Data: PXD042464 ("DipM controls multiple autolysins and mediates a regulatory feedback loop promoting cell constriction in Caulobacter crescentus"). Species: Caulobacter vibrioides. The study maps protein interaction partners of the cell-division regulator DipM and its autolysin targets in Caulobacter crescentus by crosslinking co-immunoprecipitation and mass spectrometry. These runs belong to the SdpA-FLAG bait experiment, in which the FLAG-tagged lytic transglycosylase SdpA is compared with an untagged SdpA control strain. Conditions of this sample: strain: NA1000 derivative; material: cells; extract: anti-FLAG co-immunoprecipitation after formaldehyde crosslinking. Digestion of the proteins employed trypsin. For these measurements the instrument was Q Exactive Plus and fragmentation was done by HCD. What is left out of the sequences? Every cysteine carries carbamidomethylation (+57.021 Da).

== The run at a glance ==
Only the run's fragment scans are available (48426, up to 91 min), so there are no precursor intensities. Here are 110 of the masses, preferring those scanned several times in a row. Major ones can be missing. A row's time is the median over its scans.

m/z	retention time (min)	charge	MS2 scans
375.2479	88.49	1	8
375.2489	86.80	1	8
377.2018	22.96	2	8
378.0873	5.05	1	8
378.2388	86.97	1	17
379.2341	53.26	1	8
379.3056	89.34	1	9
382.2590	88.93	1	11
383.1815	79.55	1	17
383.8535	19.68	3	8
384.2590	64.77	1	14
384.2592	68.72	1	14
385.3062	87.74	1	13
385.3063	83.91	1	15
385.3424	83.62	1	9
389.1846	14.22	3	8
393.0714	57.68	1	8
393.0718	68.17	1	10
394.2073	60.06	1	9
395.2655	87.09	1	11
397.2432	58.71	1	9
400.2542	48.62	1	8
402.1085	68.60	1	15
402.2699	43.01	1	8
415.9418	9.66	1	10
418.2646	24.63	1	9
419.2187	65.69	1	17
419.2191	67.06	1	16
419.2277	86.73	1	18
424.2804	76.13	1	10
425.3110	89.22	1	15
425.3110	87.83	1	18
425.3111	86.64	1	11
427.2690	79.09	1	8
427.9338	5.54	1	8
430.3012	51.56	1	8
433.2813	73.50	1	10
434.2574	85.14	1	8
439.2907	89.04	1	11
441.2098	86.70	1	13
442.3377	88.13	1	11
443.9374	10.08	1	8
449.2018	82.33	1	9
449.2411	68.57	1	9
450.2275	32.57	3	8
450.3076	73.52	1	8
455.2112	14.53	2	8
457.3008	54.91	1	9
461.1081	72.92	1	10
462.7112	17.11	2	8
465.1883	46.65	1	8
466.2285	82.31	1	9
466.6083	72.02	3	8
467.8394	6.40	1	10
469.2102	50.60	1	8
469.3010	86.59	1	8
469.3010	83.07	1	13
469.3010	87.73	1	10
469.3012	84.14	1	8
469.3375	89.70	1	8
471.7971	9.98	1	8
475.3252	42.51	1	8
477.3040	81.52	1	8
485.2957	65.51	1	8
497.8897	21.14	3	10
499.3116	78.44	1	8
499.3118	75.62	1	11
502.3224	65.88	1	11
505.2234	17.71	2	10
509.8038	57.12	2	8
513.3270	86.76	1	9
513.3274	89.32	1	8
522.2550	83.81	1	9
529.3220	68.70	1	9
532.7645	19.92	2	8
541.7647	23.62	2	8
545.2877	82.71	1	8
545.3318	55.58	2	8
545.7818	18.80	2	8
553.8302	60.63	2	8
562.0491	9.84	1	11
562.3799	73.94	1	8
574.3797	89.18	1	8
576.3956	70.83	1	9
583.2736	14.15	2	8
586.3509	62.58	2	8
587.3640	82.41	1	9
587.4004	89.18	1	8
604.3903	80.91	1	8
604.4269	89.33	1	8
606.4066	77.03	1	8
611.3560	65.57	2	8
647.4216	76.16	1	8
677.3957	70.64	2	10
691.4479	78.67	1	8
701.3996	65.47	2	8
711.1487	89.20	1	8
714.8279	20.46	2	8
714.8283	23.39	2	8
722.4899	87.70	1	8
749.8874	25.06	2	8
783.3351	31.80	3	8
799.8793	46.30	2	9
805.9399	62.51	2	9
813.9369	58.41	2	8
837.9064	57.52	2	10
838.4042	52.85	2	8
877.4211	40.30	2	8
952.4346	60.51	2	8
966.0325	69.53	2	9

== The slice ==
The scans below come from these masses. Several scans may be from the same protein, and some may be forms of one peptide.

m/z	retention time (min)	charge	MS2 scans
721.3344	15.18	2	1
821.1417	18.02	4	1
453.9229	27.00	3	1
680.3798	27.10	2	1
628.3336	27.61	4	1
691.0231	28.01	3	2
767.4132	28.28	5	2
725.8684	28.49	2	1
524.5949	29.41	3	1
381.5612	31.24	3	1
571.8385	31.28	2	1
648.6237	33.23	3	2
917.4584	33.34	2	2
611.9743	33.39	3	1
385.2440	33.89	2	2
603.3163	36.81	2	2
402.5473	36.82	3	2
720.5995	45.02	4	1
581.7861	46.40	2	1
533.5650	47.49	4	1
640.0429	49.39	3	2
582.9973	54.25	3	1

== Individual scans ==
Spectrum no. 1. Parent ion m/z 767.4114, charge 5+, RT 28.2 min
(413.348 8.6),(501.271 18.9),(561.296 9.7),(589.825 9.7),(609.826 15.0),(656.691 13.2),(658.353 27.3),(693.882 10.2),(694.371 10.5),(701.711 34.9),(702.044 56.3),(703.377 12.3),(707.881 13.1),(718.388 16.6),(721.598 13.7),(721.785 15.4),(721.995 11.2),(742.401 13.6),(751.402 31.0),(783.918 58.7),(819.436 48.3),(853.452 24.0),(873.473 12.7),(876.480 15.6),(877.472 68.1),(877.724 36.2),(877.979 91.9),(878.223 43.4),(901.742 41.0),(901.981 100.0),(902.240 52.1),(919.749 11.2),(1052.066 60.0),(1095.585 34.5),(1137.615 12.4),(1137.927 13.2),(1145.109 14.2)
Peptide candidates: no peptide assigned

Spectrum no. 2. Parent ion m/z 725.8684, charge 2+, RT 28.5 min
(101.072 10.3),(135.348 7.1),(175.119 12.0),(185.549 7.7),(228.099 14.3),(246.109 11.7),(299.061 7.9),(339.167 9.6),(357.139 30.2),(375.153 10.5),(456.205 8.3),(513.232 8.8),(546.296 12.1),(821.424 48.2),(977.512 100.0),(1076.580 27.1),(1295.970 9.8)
Peptide candidates: {"SGTEVGVQFAATQR": "very likely"}
Protein: Diguanylate receptor protein dgrA (dgrA, A0A0H3C8I1)
Matched peaks: 101.072 (Q immonium) | 175.119 (y1) | 228.099 (b3-H2O) | 246.109 (b3) | 357.139 (b4-H2O) | 375.153 (b4) | 456.205 (b5-H2O) | 513.232 (b6-H2O) | 546.296 (y5) | 821.424 (y7) | 977.512 (y9) | 1076.580 (y10)

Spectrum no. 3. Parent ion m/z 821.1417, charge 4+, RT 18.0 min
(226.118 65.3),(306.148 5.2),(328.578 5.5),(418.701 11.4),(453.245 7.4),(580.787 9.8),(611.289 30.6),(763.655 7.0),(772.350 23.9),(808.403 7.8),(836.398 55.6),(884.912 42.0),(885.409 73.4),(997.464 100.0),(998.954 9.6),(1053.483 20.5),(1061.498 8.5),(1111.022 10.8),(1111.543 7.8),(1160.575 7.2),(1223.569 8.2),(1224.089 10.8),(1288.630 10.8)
Peptide candidates: {"GGDRPQPQPQVQPQPQPEQQGGSGWNRGDR": "very likely"}
Protein: Nickel/cobalt transporter regulator (CCNA_02205, A0A0H3C9T6)
Matched peaks: 226.118 (internal-PQ) | 306.148 (b6²⁺) | 418.701 (b8²⁺) | 453.245 (internal-QPQV) | 580.787 (b11²⁺) | 611.289 (b6) | 772.350 (y14²⁺) | 808.403 (a8) | 836.398 (b8) | 884.912 (y16²⁺) | 885.409 (y16²⁺ 13C) | 997.464 (y18²⁺) | 1061.498 (b10) | 1111.022 (b20²⁺) | 1160.575 (b11) | 1223.569 (y22²⁺) | 1288.630 (b12)

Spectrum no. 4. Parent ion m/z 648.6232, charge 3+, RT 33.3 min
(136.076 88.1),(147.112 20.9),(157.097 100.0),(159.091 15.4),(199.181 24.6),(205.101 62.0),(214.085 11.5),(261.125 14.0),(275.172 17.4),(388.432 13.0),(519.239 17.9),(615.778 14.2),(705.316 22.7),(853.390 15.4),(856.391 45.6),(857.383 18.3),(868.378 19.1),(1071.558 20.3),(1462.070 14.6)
Peptide candidates: {"TMFRPEEGGAYWDEQK": "very likely"}
Protein: Pyocin large subunit family protein (CCNA_03826, A0A0H3CE66)
Matched peaks: 136.076 (Y immonium) | 147.112 (y1) | 159.091 (W immonium) | 205.101 (a2) | 275.172 (y2) | 519.239 (y4) | 705.316 (y5) | 856.391 (y14²⁺) | 868.378 (y6)

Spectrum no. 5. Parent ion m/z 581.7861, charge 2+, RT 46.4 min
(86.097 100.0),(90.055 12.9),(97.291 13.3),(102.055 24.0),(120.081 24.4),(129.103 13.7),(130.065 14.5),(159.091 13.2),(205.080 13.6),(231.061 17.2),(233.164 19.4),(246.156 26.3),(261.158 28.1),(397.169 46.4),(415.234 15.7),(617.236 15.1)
Peptide candidates: {"FLATLPAEDDA": "very likely"}
Protein: Diguanylate receptor protein dgrA (dgrA, A0A0H3C8I1)
Matched peaks: 86.097 (L/I immonium) | 90.055 (y1) | 102.055 (E immonium) | 120.081 (F immonium) | 205.080 (y2) | 231.061 (internal-DD) | 233.164 (a2) | 261.158 (b2) | 415.234 (b4-H2O) | 617.236 (y6)

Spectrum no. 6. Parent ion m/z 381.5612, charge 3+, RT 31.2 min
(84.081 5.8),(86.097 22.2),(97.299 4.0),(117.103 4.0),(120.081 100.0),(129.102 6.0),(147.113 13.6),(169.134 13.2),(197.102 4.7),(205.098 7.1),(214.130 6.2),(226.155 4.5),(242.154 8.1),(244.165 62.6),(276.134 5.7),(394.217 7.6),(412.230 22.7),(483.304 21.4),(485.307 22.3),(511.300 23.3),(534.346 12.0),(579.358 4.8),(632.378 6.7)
Peptide candidates: {"GRPTVFGALPK": "near certain"}
Protein: Pseudouridine synthase (CCNA_00230, A0A0H3C6A3)
Matched peaks: 84.081 (K-NH3 immonium) | 86.097 (L/I immonium) | 120.081 (F immonium) | 129.102 (y1-H2O) | 147.113 (y1) | 197.102 (b2-NH3) | 205.098 (internal-FG) | 214.130 (b2) | 226.155 (y2-H2O) | 244.165 (y2) | 276.134 (internal-FGA) | 394.217 (b4-H2O) | 412.230 (b4) | 483.304 (a5) | 485.307 (y5) | 511.300 (b5) | 632.378 (y6)

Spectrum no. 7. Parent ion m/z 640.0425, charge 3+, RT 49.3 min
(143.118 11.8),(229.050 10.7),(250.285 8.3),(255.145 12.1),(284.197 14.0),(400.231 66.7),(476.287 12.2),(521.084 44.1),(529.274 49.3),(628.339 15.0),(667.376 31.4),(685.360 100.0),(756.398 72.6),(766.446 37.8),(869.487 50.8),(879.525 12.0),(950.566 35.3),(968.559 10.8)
Peptide candidates: {"LGIPLKEQAVLAGVEGAPR": "near certain"}
Protein: ABC transporter-associated protein SufB (sufB, A0A0H3C9H3)
Matched peaks: 143.118 (a2) | 255.145 (y2-NH3) | 284.197 (b3) | 400.231 (y4) | 529.274 (y5) | 628.339 (y6) | 667.376 (internal-PLKEQA) | 685.360 (y7) | 756.398 (y8) | 869.487 (y9) | 879.525 (b8) | 950.566 (b9) | 968.559 (y10)

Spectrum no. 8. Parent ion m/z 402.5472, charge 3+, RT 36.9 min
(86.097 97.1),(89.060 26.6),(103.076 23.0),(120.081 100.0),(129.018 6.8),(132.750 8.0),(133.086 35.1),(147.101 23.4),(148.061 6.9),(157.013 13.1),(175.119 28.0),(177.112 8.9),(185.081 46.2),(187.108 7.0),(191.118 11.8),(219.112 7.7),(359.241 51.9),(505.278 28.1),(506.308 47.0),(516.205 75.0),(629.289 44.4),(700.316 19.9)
Peptide candidates: {"DREDLAFALR": "near certain"}
Protein: Pyruvate kinase (CCNA_02130, A0A0H3C915)
Matched peaks: 86.097 (L/I immonium) | 120.081 (F immonium) | 175.119 (y1) | 191.118 (internal-AF-CO) | 219.112 (internal-AF) | 359.241 (y3) | 506.308 (y4) | 516.205 (b4) | 629.289 (b5)

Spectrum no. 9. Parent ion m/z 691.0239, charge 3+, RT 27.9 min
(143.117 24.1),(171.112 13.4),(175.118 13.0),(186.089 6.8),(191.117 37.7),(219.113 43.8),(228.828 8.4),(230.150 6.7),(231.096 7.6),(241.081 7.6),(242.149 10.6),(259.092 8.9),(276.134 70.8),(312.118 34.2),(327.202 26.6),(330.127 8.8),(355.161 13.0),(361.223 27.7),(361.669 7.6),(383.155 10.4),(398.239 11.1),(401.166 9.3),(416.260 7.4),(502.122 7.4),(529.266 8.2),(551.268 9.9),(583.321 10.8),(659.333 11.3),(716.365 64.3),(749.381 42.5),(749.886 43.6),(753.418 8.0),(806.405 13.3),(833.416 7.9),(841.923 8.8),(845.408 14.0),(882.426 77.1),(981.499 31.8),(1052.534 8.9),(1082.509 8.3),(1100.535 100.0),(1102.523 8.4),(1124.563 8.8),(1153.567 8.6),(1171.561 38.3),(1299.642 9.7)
Peptide candidates: {"FAGIANPTKAPGTEGGGELQR": "near certain"}
Protein: Pseudouridine synthase (CCNA_00230, A0A0H3C6A3)
Matched peaks: 143.117 (internal-GI-CO) | 171.112 (internal-GI) | 175.118 (y1) | 191.117 (a2) | 219.113 (b2) | 230.150 (internal-TK) | 231.096 (internal-TE) | 242.149 (internal-LQ) | 276.134 (b3) | 327.202 (internal-PTK) | 398.239 (internal-PTKA) | 416.260 (y3) | 716.365 (y7) | 749.381 (y15²⁺) | 749.886 (y15²⁺ 13C) | 806.405 (y16²⁺) | 833.416 (y17-NH3²⁺) | 841.923 (y17²⁺) | 845.408 (y8) | 1082.509 (y11-H2O) | 1100.535 (y11) | 1171.561 (y12)

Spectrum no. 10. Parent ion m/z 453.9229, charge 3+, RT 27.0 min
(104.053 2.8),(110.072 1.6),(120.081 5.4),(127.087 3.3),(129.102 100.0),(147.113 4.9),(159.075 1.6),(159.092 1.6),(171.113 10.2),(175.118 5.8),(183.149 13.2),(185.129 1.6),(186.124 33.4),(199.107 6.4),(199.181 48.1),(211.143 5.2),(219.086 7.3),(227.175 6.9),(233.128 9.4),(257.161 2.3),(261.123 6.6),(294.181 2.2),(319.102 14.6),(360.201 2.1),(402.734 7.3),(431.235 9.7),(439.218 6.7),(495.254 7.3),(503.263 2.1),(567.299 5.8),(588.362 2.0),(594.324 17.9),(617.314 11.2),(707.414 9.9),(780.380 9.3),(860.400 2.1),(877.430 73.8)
Peptide candidates: {"LIAGKPYWAANR": "near certain"}
Protein: Pyocin large subunit family protein (CCNA_03826, A0A0H3CE66)
Matched peaks: 159.092 (W immonium) | 175.118 (y1) | 185.129 (internal-IA) | 186.124 (internal-GK) | 199.181 (a2) | 227.175 (b2) | 233.128 (internal-PY-CO) | 257.161 (internal-AGK) | 261.123 (internal-PY) | 360.201 (y3) | 431.235 (y4) | 439.218 (y7²⁺) | 503.263 (y8²⁺) | 567.299 (y10²⁺) | 617.314 (y5) | 780.380 (y6) | 860.400 (y7-NH3) | 877.430 (y7)

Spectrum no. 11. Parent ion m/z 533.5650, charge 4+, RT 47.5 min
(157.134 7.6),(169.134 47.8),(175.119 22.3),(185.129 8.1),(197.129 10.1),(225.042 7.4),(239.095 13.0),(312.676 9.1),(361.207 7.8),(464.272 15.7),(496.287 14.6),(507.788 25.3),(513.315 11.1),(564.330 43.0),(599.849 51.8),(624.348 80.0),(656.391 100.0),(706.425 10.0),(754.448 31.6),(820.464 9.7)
Peptide candidates: {"ERPLQPVLALSPEISAVRR": "near certain"}
Protein: Pyruvate kinase (CCNA_02130, A0A0H3C915)
Matched peaks: 157.134 (internal-LA-CO) | 169.134 (internal-PV-CO) | 175.119 (y1) | 185.129 (internal-LA) | 197.129 (internal-PV) | 312.676 (b5²⁺) | 361.207 (b6²⁺) | 464.272 (y8²⁺) | 496.287 (b4) | 507.788 (y9²⁺) | 564.330 (y10²⁺) | 599.849 (y11²⁺) | 624.348 (b5) | 656.391 (y12²⁺) | 754.448 (y14²⁺) | 820.464 (b7)

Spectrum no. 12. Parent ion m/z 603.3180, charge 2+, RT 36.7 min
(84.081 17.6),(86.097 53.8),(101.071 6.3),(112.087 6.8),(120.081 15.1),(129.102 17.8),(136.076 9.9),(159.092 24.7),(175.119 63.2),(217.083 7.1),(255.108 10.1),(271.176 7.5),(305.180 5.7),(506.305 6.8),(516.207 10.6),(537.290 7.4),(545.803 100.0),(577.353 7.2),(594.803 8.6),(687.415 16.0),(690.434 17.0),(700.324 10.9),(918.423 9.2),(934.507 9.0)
The same neutral mass as scan 8, in a different charge state and at about the same time. Recurring here: scan 8's b4, y1 and y4.
Peptide candidates: {"DREDLAFALR": "near certain"}
Protein: Pyruvate kinase (CCNA_02130, A0A0H3C915)
Matched peaks: 86.097 (L/I immonium) | 112.087 (R-NH3 immonium) | 120.081 (F immonium) | 175.119 (y1) | 255.108 (b2-NH3) | 271.176 (y2-NH3) | 506.305 (y4) | 516.207 (b4) | 537.290 (y9-NH3²⁺) | 545.803 (y9²⁺) | 577.353 (y5) | 594.803 (precursor-NH3²⁺) | 690.434 (y6) | 700.324 (b6) | 918.423 (b8) | 934.507 (y8)

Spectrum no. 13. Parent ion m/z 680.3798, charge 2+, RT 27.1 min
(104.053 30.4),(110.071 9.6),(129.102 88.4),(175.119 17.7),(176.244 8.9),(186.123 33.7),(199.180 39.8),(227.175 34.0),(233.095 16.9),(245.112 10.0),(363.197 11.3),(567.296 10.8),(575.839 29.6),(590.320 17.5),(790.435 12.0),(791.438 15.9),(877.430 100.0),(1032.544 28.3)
The same neutral mass as scan 10, in a different charge state and at about the same time. Recurring here: that scan's b2, y1, y7 and y10²⁺.
Peptide candidates: {"LIAGKPYWAANR": "very likely"}
Protein: Pyocin large subunit family protein (CCNA_03826, A0A0H3CE66)
Matched peaks: 175.119 (y1) | 199.180 (a2) | 227.175 (b2) | 567.296 (y10²⁺) | 877.430 (y7)

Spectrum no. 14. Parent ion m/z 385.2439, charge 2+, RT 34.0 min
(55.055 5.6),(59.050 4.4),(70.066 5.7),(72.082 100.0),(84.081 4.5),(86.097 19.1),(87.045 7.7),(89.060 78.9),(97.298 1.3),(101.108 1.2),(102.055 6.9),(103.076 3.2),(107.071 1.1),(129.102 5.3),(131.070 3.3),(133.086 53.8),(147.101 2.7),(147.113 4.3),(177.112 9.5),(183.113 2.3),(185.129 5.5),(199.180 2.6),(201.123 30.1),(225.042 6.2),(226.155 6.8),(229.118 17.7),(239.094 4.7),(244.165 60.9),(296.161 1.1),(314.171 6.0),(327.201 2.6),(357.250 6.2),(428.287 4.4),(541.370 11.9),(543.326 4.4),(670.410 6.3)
Peptide candidates: {"VELALPK": "near certain"}
Protein: Succinate dehydrogenase iron-sulfur subunit (CCNA_03641, A0A0H3CC40)
Matched peaks: 70.066 (P immonium) | 72.082 (V immonium) | 84.081 (K-NH3 immonium) | 86.097 (L/I immonium) | 101.108 (K immonium) | 102.055 (E immonium) | 129.102 (y1-H2O) | 147.113 (y1) | 185.129 (internal-LA) | 201.123 (a2) | 226.155 (y2-H2O) | 229.118 (b2) | 244.165 (y2) | 296.161 (internal-ELA-H2O) | 314.171 (internal-ELA) | 327.201 (y6-NH3²⁺) | 357.250 (y3) | 428.287 (y4) | 541.370 (y5) | 670.410 (y6)

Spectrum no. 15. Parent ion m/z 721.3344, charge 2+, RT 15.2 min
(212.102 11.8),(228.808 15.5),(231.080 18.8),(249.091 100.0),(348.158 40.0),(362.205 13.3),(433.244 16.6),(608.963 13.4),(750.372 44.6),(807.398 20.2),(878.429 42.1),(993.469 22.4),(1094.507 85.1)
Peptide candidates: {"M(ox)TVTDAGPGYANTK": "near certain"}
Protein: Pyruvate kinase (CCNA_02130, A0A0H3C915)
Matched peaks: 212.102 (internal-GPG) | 231.080 (b2-H2O) | 249.091 (b2) | 348.158 (b3) | 362.205 (y3) | 433.244 (y4) | 750.372 (y7) | 807.398 (y8) | 878.429 (y9) | 993.469 (y10) | 1094.507 (y11)

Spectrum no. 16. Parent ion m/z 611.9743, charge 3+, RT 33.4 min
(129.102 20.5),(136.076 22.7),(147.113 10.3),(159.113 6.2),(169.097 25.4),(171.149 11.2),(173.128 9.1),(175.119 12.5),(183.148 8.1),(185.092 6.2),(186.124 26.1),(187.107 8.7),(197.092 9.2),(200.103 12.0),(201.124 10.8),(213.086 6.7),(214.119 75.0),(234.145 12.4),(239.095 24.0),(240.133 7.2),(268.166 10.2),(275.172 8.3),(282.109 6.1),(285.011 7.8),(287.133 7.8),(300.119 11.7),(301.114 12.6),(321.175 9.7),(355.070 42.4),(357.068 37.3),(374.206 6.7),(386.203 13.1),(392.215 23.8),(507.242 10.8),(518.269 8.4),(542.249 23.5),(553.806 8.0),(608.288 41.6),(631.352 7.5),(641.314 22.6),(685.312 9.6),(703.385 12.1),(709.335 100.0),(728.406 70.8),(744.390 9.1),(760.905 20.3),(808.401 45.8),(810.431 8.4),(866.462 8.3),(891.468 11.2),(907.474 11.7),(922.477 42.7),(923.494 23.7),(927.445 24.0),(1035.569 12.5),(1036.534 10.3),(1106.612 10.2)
Peptide candidates: {"VSAQPDSLEVVTTDASSK": "near certain"}
Protein: Pyruvate kinase (CCNA_02130, A0A0H3C915)
Matched peaks: 129.102 (y1-H2O) | 147.113 (y1) | 159.113 (a2) | 169.097 (b2-H2O) | 187.107 (b2) | 234.145 (y2) | 240.133 (b3-H2O) | 282.109 (internal-PDS-H2O) | 287.133 (internal-SAQ) | 300.119 (internal-PDS) | 321.175 (y3) | 374.206 (y4-H2O) | 386.203 (b4) | 392.215 (y4) | 507.242 (y5) | 542.249 (internal-PDSLE) | 608.288 (y6) | 641.314 (internal-PDSLEV) | 685.312 (b7) | 709.335 (y7) | 808.401 (y8) | 907.474 (y9) | 927.445 (b9)

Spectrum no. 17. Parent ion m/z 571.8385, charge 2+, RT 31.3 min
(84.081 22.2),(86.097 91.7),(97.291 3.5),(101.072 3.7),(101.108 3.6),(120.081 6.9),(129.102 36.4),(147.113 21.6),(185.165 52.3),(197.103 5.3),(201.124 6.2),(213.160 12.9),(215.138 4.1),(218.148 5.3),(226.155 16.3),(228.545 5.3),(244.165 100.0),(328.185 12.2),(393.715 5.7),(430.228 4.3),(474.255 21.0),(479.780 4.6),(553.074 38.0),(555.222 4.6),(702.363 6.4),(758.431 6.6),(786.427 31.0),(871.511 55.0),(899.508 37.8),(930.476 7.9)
Peptide candidates: {"GRPTVFGALPK": "very likely"}
Protein: Pseudouridine synthase (CCNA_00230, A0A0H3C6A3)
Matched peaks: 84.081 (K-NH3 immonium) | 86.097 (L/I immonium) | 101.108 (K immonium) | 120.081 (F immonium) | 129.102 (y1-H2O) | 147.113 (y1) | 197.103 (b2-NH3) | 201.124 (internal-TV) | 226.155 (y2-H2O) | 244.165 (y2) | 393.715 (b8²⁺) | 758.431 (a8) | 786.427 (b8) | 871.511 (a9) | 899.508 (b9)

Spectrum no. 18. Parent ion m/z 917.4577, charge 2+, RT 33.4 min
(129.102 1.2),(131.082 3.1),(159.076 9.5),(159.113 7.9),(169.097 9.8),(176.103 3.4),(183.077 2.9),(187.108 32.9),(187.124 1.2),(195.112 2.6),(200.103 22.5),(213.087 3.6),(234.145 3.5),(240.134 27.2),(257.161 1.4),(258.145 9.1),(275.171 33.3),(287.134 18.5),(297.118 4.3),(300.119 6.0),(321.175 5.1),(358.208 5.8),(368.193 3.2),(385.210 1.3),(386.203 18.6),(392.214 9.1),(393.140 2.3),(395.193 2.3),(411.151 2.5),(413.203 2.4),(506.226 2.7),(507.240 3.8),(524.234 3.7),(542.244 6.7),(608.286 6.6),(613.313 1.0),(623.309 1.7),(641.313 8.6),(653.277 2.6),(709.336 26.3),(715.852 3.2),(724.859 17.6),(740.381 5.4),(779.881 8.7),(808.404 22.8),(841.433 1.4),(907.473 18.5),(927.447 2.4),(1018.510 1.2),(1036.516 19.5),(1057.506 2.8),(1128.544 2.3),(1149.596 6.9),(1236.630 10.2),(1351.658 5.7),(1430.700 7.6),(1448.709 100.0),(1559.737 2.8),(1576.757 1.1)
The same neutral mass as scan 16, in a different charge state and at about the same time. Recurring here: scan 16's y2, y3, y4, y5, y6, y7, y8 and y9.
Peptide candidates: {"VSAQPDSLEVVTTDASSK": "near certain"}
Protein: Pyruvate kinase (CCNA_02130, A0A0H3C915)
Matched peaks: 129.102 (y1-H2O) | 131.082 (internal-SA-CO) | 159.076 (internal-SA) | 159.113 (a2) | 169.097 (b2-H2O) | 187.108 (b2) | 200.103 (internal-AQ) | 213.087 (internal-PD) | 234.145 (y2) | 240.134 (b3-H2O) | 258.145 (b3) | 287.134 (internal-SAQ) | 300.119 (internal-PDS) | 321.175 (y3) | 358.208 (a4) | 368.193 (b4-H2O) | 386.203 (b4) | 392.214 (y4) | 413.203 (internal-PDSL) | 507.240 (y5) | 542.244 (internal-PDSLE) | 608.286 (y6) | 641.313 (internal-PDSLEV) | 709.336 (y7) | 715.852 (y14-H2O²⁺) | 724.859 (y14²⁺) | 779.881 (y15-H2O²⁺) | 808.404 (y8) | 907.473 (y9) | 927.447 (b9) | 1018.510 (y10-H2O) | 1036.516 (y10) | 1149.596 (y11) | 1236.630 (y12) | 1351.658 (y13) | 1430.700 (y14-H2O) | 1448.709 (y14) | 1559.737 (y15-NH3) | 1576.757 (y15)

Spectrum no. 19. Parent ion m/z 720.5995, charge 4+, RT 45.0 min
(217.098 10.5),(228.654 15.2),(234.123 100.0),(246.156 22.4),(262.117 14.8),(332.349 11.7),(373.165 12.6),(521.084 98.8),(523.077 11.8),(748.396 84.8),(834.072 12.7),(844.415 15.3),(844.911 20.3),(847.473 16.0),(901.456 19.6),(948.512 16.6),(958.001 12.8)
Peptide candidates: {"NFTQCDSLLIGKDCAAHTVPYIEAR": "very likely"}
Protein: ABC transporter-associated protein SufB (sufB, A0A0H3C9H3)
Matched peaks: 234.123 (a2) | 246.156 (y2) | 262.117 (b2) | 748.396 (y6) | 844.415 (y15²⁺) | 844.911 (y15²⁺ 13C) | 847.473 (y7) | 948.512 (y8)

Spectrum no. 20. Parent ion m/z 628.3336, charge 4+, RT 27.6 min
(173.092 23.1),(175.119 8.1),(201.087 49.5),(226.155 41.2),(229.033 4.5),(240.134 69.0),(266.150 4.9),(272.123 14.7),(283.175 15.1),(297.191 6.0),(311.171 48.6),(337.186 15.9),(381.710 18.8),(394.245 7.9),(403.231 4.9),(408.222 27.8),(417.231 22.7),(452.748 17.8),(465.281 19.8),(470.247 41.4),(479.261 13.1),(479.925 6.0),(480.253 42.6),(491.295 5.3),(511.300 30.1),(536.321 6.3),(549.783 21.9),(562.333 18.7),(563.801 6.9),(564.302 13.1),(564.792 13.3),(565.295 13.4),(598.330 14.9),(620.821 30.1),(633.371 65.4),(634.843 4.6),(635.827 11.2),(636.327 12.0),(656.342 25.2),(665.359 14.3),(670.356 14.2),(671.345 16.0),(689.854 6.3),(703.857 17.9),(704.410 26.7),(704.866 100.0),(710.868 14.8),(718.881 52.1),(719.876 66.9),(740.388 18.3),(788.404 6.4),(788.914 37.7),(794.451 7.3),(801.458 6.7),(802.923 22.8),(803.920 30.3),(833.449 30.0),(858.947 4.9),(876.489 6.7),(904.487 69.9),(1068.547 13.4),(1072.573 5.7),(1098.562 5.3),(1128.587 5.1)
Peptide candidates: not identified

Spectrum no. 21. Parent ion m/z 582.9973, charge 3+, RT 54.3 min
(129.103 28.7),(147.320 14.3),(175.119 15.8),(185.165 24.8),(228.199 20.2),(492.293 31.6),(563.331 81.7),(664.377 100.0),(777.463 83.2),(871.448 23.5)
Peptide candidates: {"LVKDAGASEVLTAVFAR": "very likely"}
Protein: Hypoxanthine-guanine phosphoribosyltransferase (CCNA_02297, A0A0H3CA25)
Matched peaks: 175.119 (y1) | 185.165 (a2) | 492.293 (y4) | 563.331 (y5) | 664.377 (y6) | 777.463 (y7) | 871.448 (b9)

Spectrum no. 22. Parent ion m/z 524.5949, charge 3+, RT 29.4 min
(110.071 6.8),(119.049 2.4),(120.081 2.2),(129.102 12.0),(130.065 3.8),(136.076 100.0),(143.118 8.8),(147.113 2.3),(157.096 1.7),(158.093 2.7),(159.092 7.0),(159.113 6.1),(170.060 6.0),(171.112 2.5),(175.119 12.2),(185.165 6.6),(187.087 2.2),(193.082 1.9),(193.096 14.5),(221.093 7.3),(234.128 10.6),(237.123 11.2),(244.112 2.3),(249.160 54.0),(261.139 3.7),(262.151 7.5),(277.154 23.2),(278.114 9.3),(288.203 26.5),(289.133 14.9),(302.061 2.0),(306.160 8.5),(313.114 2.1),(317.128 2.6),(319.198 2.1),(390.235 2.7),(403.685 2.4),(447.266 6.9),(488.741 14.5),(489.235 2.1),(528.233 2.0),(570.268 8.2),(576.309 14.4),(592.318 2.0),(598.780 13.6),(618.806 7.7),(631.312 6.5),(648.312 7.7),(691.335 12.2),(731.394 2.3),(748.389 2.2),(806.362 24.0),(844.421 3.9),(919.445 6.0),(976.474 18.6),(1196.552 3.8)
Peptide candidates: {"YLVGYGLDDEGKSR": "near certain"}
Protein: Hypoxanthine-guanine phosphoribosyltransferase (CCNA_02297, A0A0H3CA25)
Matched peaks: 129.102 (internal-VG-CO) | 136.076 (Y immonium) | 143.118 (internal-GL-CO) | 157.096 (internal-VG) | 158.093 (y1-NH3) | 171.112 (internal-GL) | 175.119 (y1) | 193.096 (internal-GY-CO) | 221.093 (internal-GY) | 249.160 (a2) | 262.151 (y2) | 277.154 (b2) | 278.114 (internal-GYG) | 403.685 (y7²⁺) | 447.266 (y4) | 488.741 (y9²⁺) | 570.268 (y10²⁺) | 576.309 (y5) | 598.780 (y11²⁺) | 648.312 (y12²⁺) | 691.335 (y6) | 806.362 (y7) | 919.445 (y8) | 976.474 (y9) | 1196.552 (y11)

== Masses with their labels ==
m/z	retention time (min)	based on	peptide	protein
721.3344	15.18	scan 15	M(ox)TVTDAGPGYANTK	Pyruvate kinase (A0A0H3C915)
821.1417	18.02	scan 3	GGDRPQPQPQVQPQPQPEQQGGSGWNRGDR	Nickel/cobalt transporter regulator (A0A0H3C9T6)
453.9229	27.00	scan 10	LIAGKPYWAANR	Pyocin large subunit family protein (A0A0H3CE66)
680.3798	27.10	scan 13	LIAGKPYWAANR	Pyocin large subunit family protein (A0A0H3CE66)
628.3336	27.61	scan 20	unknown	-
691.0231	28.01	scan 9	FAGIANPTKAPGTEGGGELQR	Pseudouridine synthase (A0A0H3C6A3)
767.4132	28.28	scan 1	unknown	-
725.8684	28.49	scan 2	SGTEVGVQFAATQR	dgrA
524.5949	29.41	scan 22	YLVGYGLDDEGKSR	Hypoxanthine-guanine phosphoribosyltransferase (A0A0H3CA25)
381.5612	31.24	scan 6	GRPTVFGALPK	Pseudouridine synthase (A0A0H3C6A3)
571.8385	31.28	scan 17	GRPTVFGALPK	Pseudouridine synthase (A0A0H3C6A3)
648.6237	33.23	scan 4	TMFRPEEGGAYWDEQK	Pyocin large subunit family protein (A0A0H3CE66)
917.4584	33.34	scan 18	VSAQPDSLEVVTTDASSK	Pyruvate kinase (A0A0H3C915)
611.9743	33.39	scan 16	VSAQPDSLEVVTTDASSK	Pyruvate kinase (A0A0H3C915)
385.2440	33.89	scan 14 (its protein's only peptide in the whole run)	VELALPK	Succinate dehydrogenase iron-sulfur subunit (A0A0H3CC40) (rests on one peptide)
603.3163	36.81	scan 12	DREDLAFALR	Pyruvate kinase (A0A0H3C915)
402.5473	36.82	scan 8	DREDLAFALR	Pyruvate kinase (A0A0H3C915)
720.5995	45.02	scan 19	NFTQCDSLLIGKDCAAHTVPYIEAR	sufB
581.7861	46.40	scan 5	FLATLPAEDDA	dgrA
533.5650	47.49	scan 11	ERPLQPVLALSPEISAVRR	Pyruvate kinase (A0A0H3C915)
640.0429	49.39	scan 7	LGIPLKEQAVLAGVEGAPR	sufB
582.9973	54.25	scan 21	LVKDAGASEVLTAVFAR	Hypoxanthine-guanine phosphoribosyltransferase (A0A0H3CA25)

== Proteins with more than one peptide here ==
- Scans 2 and 5: 2 peptides of Diguanylate receptor protein dgrA (dgrA, A0A0H3C8I1). These scans cover residues 77-90 and 108-118 of its 118 residues.
- Scans 4, 10 and 13: 2 peptides of Pyocin large subunit family protein (CCNA_03826, A0A0H3CE66). These scans cover residues 65-76 and 149-164 of its 184 residues.
- Scans 6, 9 and 17: 2 peptides of Pseudouridine synthase (CCNA_00230, A0A0H3C6A3). These scans cover residues 105-115 and 279-299 of its 412 residues.
- Scans 7 and 19: 2 peptides of ABC transporter-associated protein SufB (sufB, A0A0H3C9H3). These scans cover residues 113-131 and 395-419 of its 489 residues.
- Scans 8, 11, 12, 15, 16 and 18: 4 peptides of Pyruvate kinase (CCNA_02130, A0A0H3C915). These scans cover residues 133-146, 175-184, 388-406 and 417-434 of its 476 residues.
- Scans 21 and 22: 2 peptides of Hypoxanthine-guanine phosphoribosyltransferase (CCNA_02297, A0A0H3CA25). These scans cover residues 133-149 and 171-184 of its 193 residues.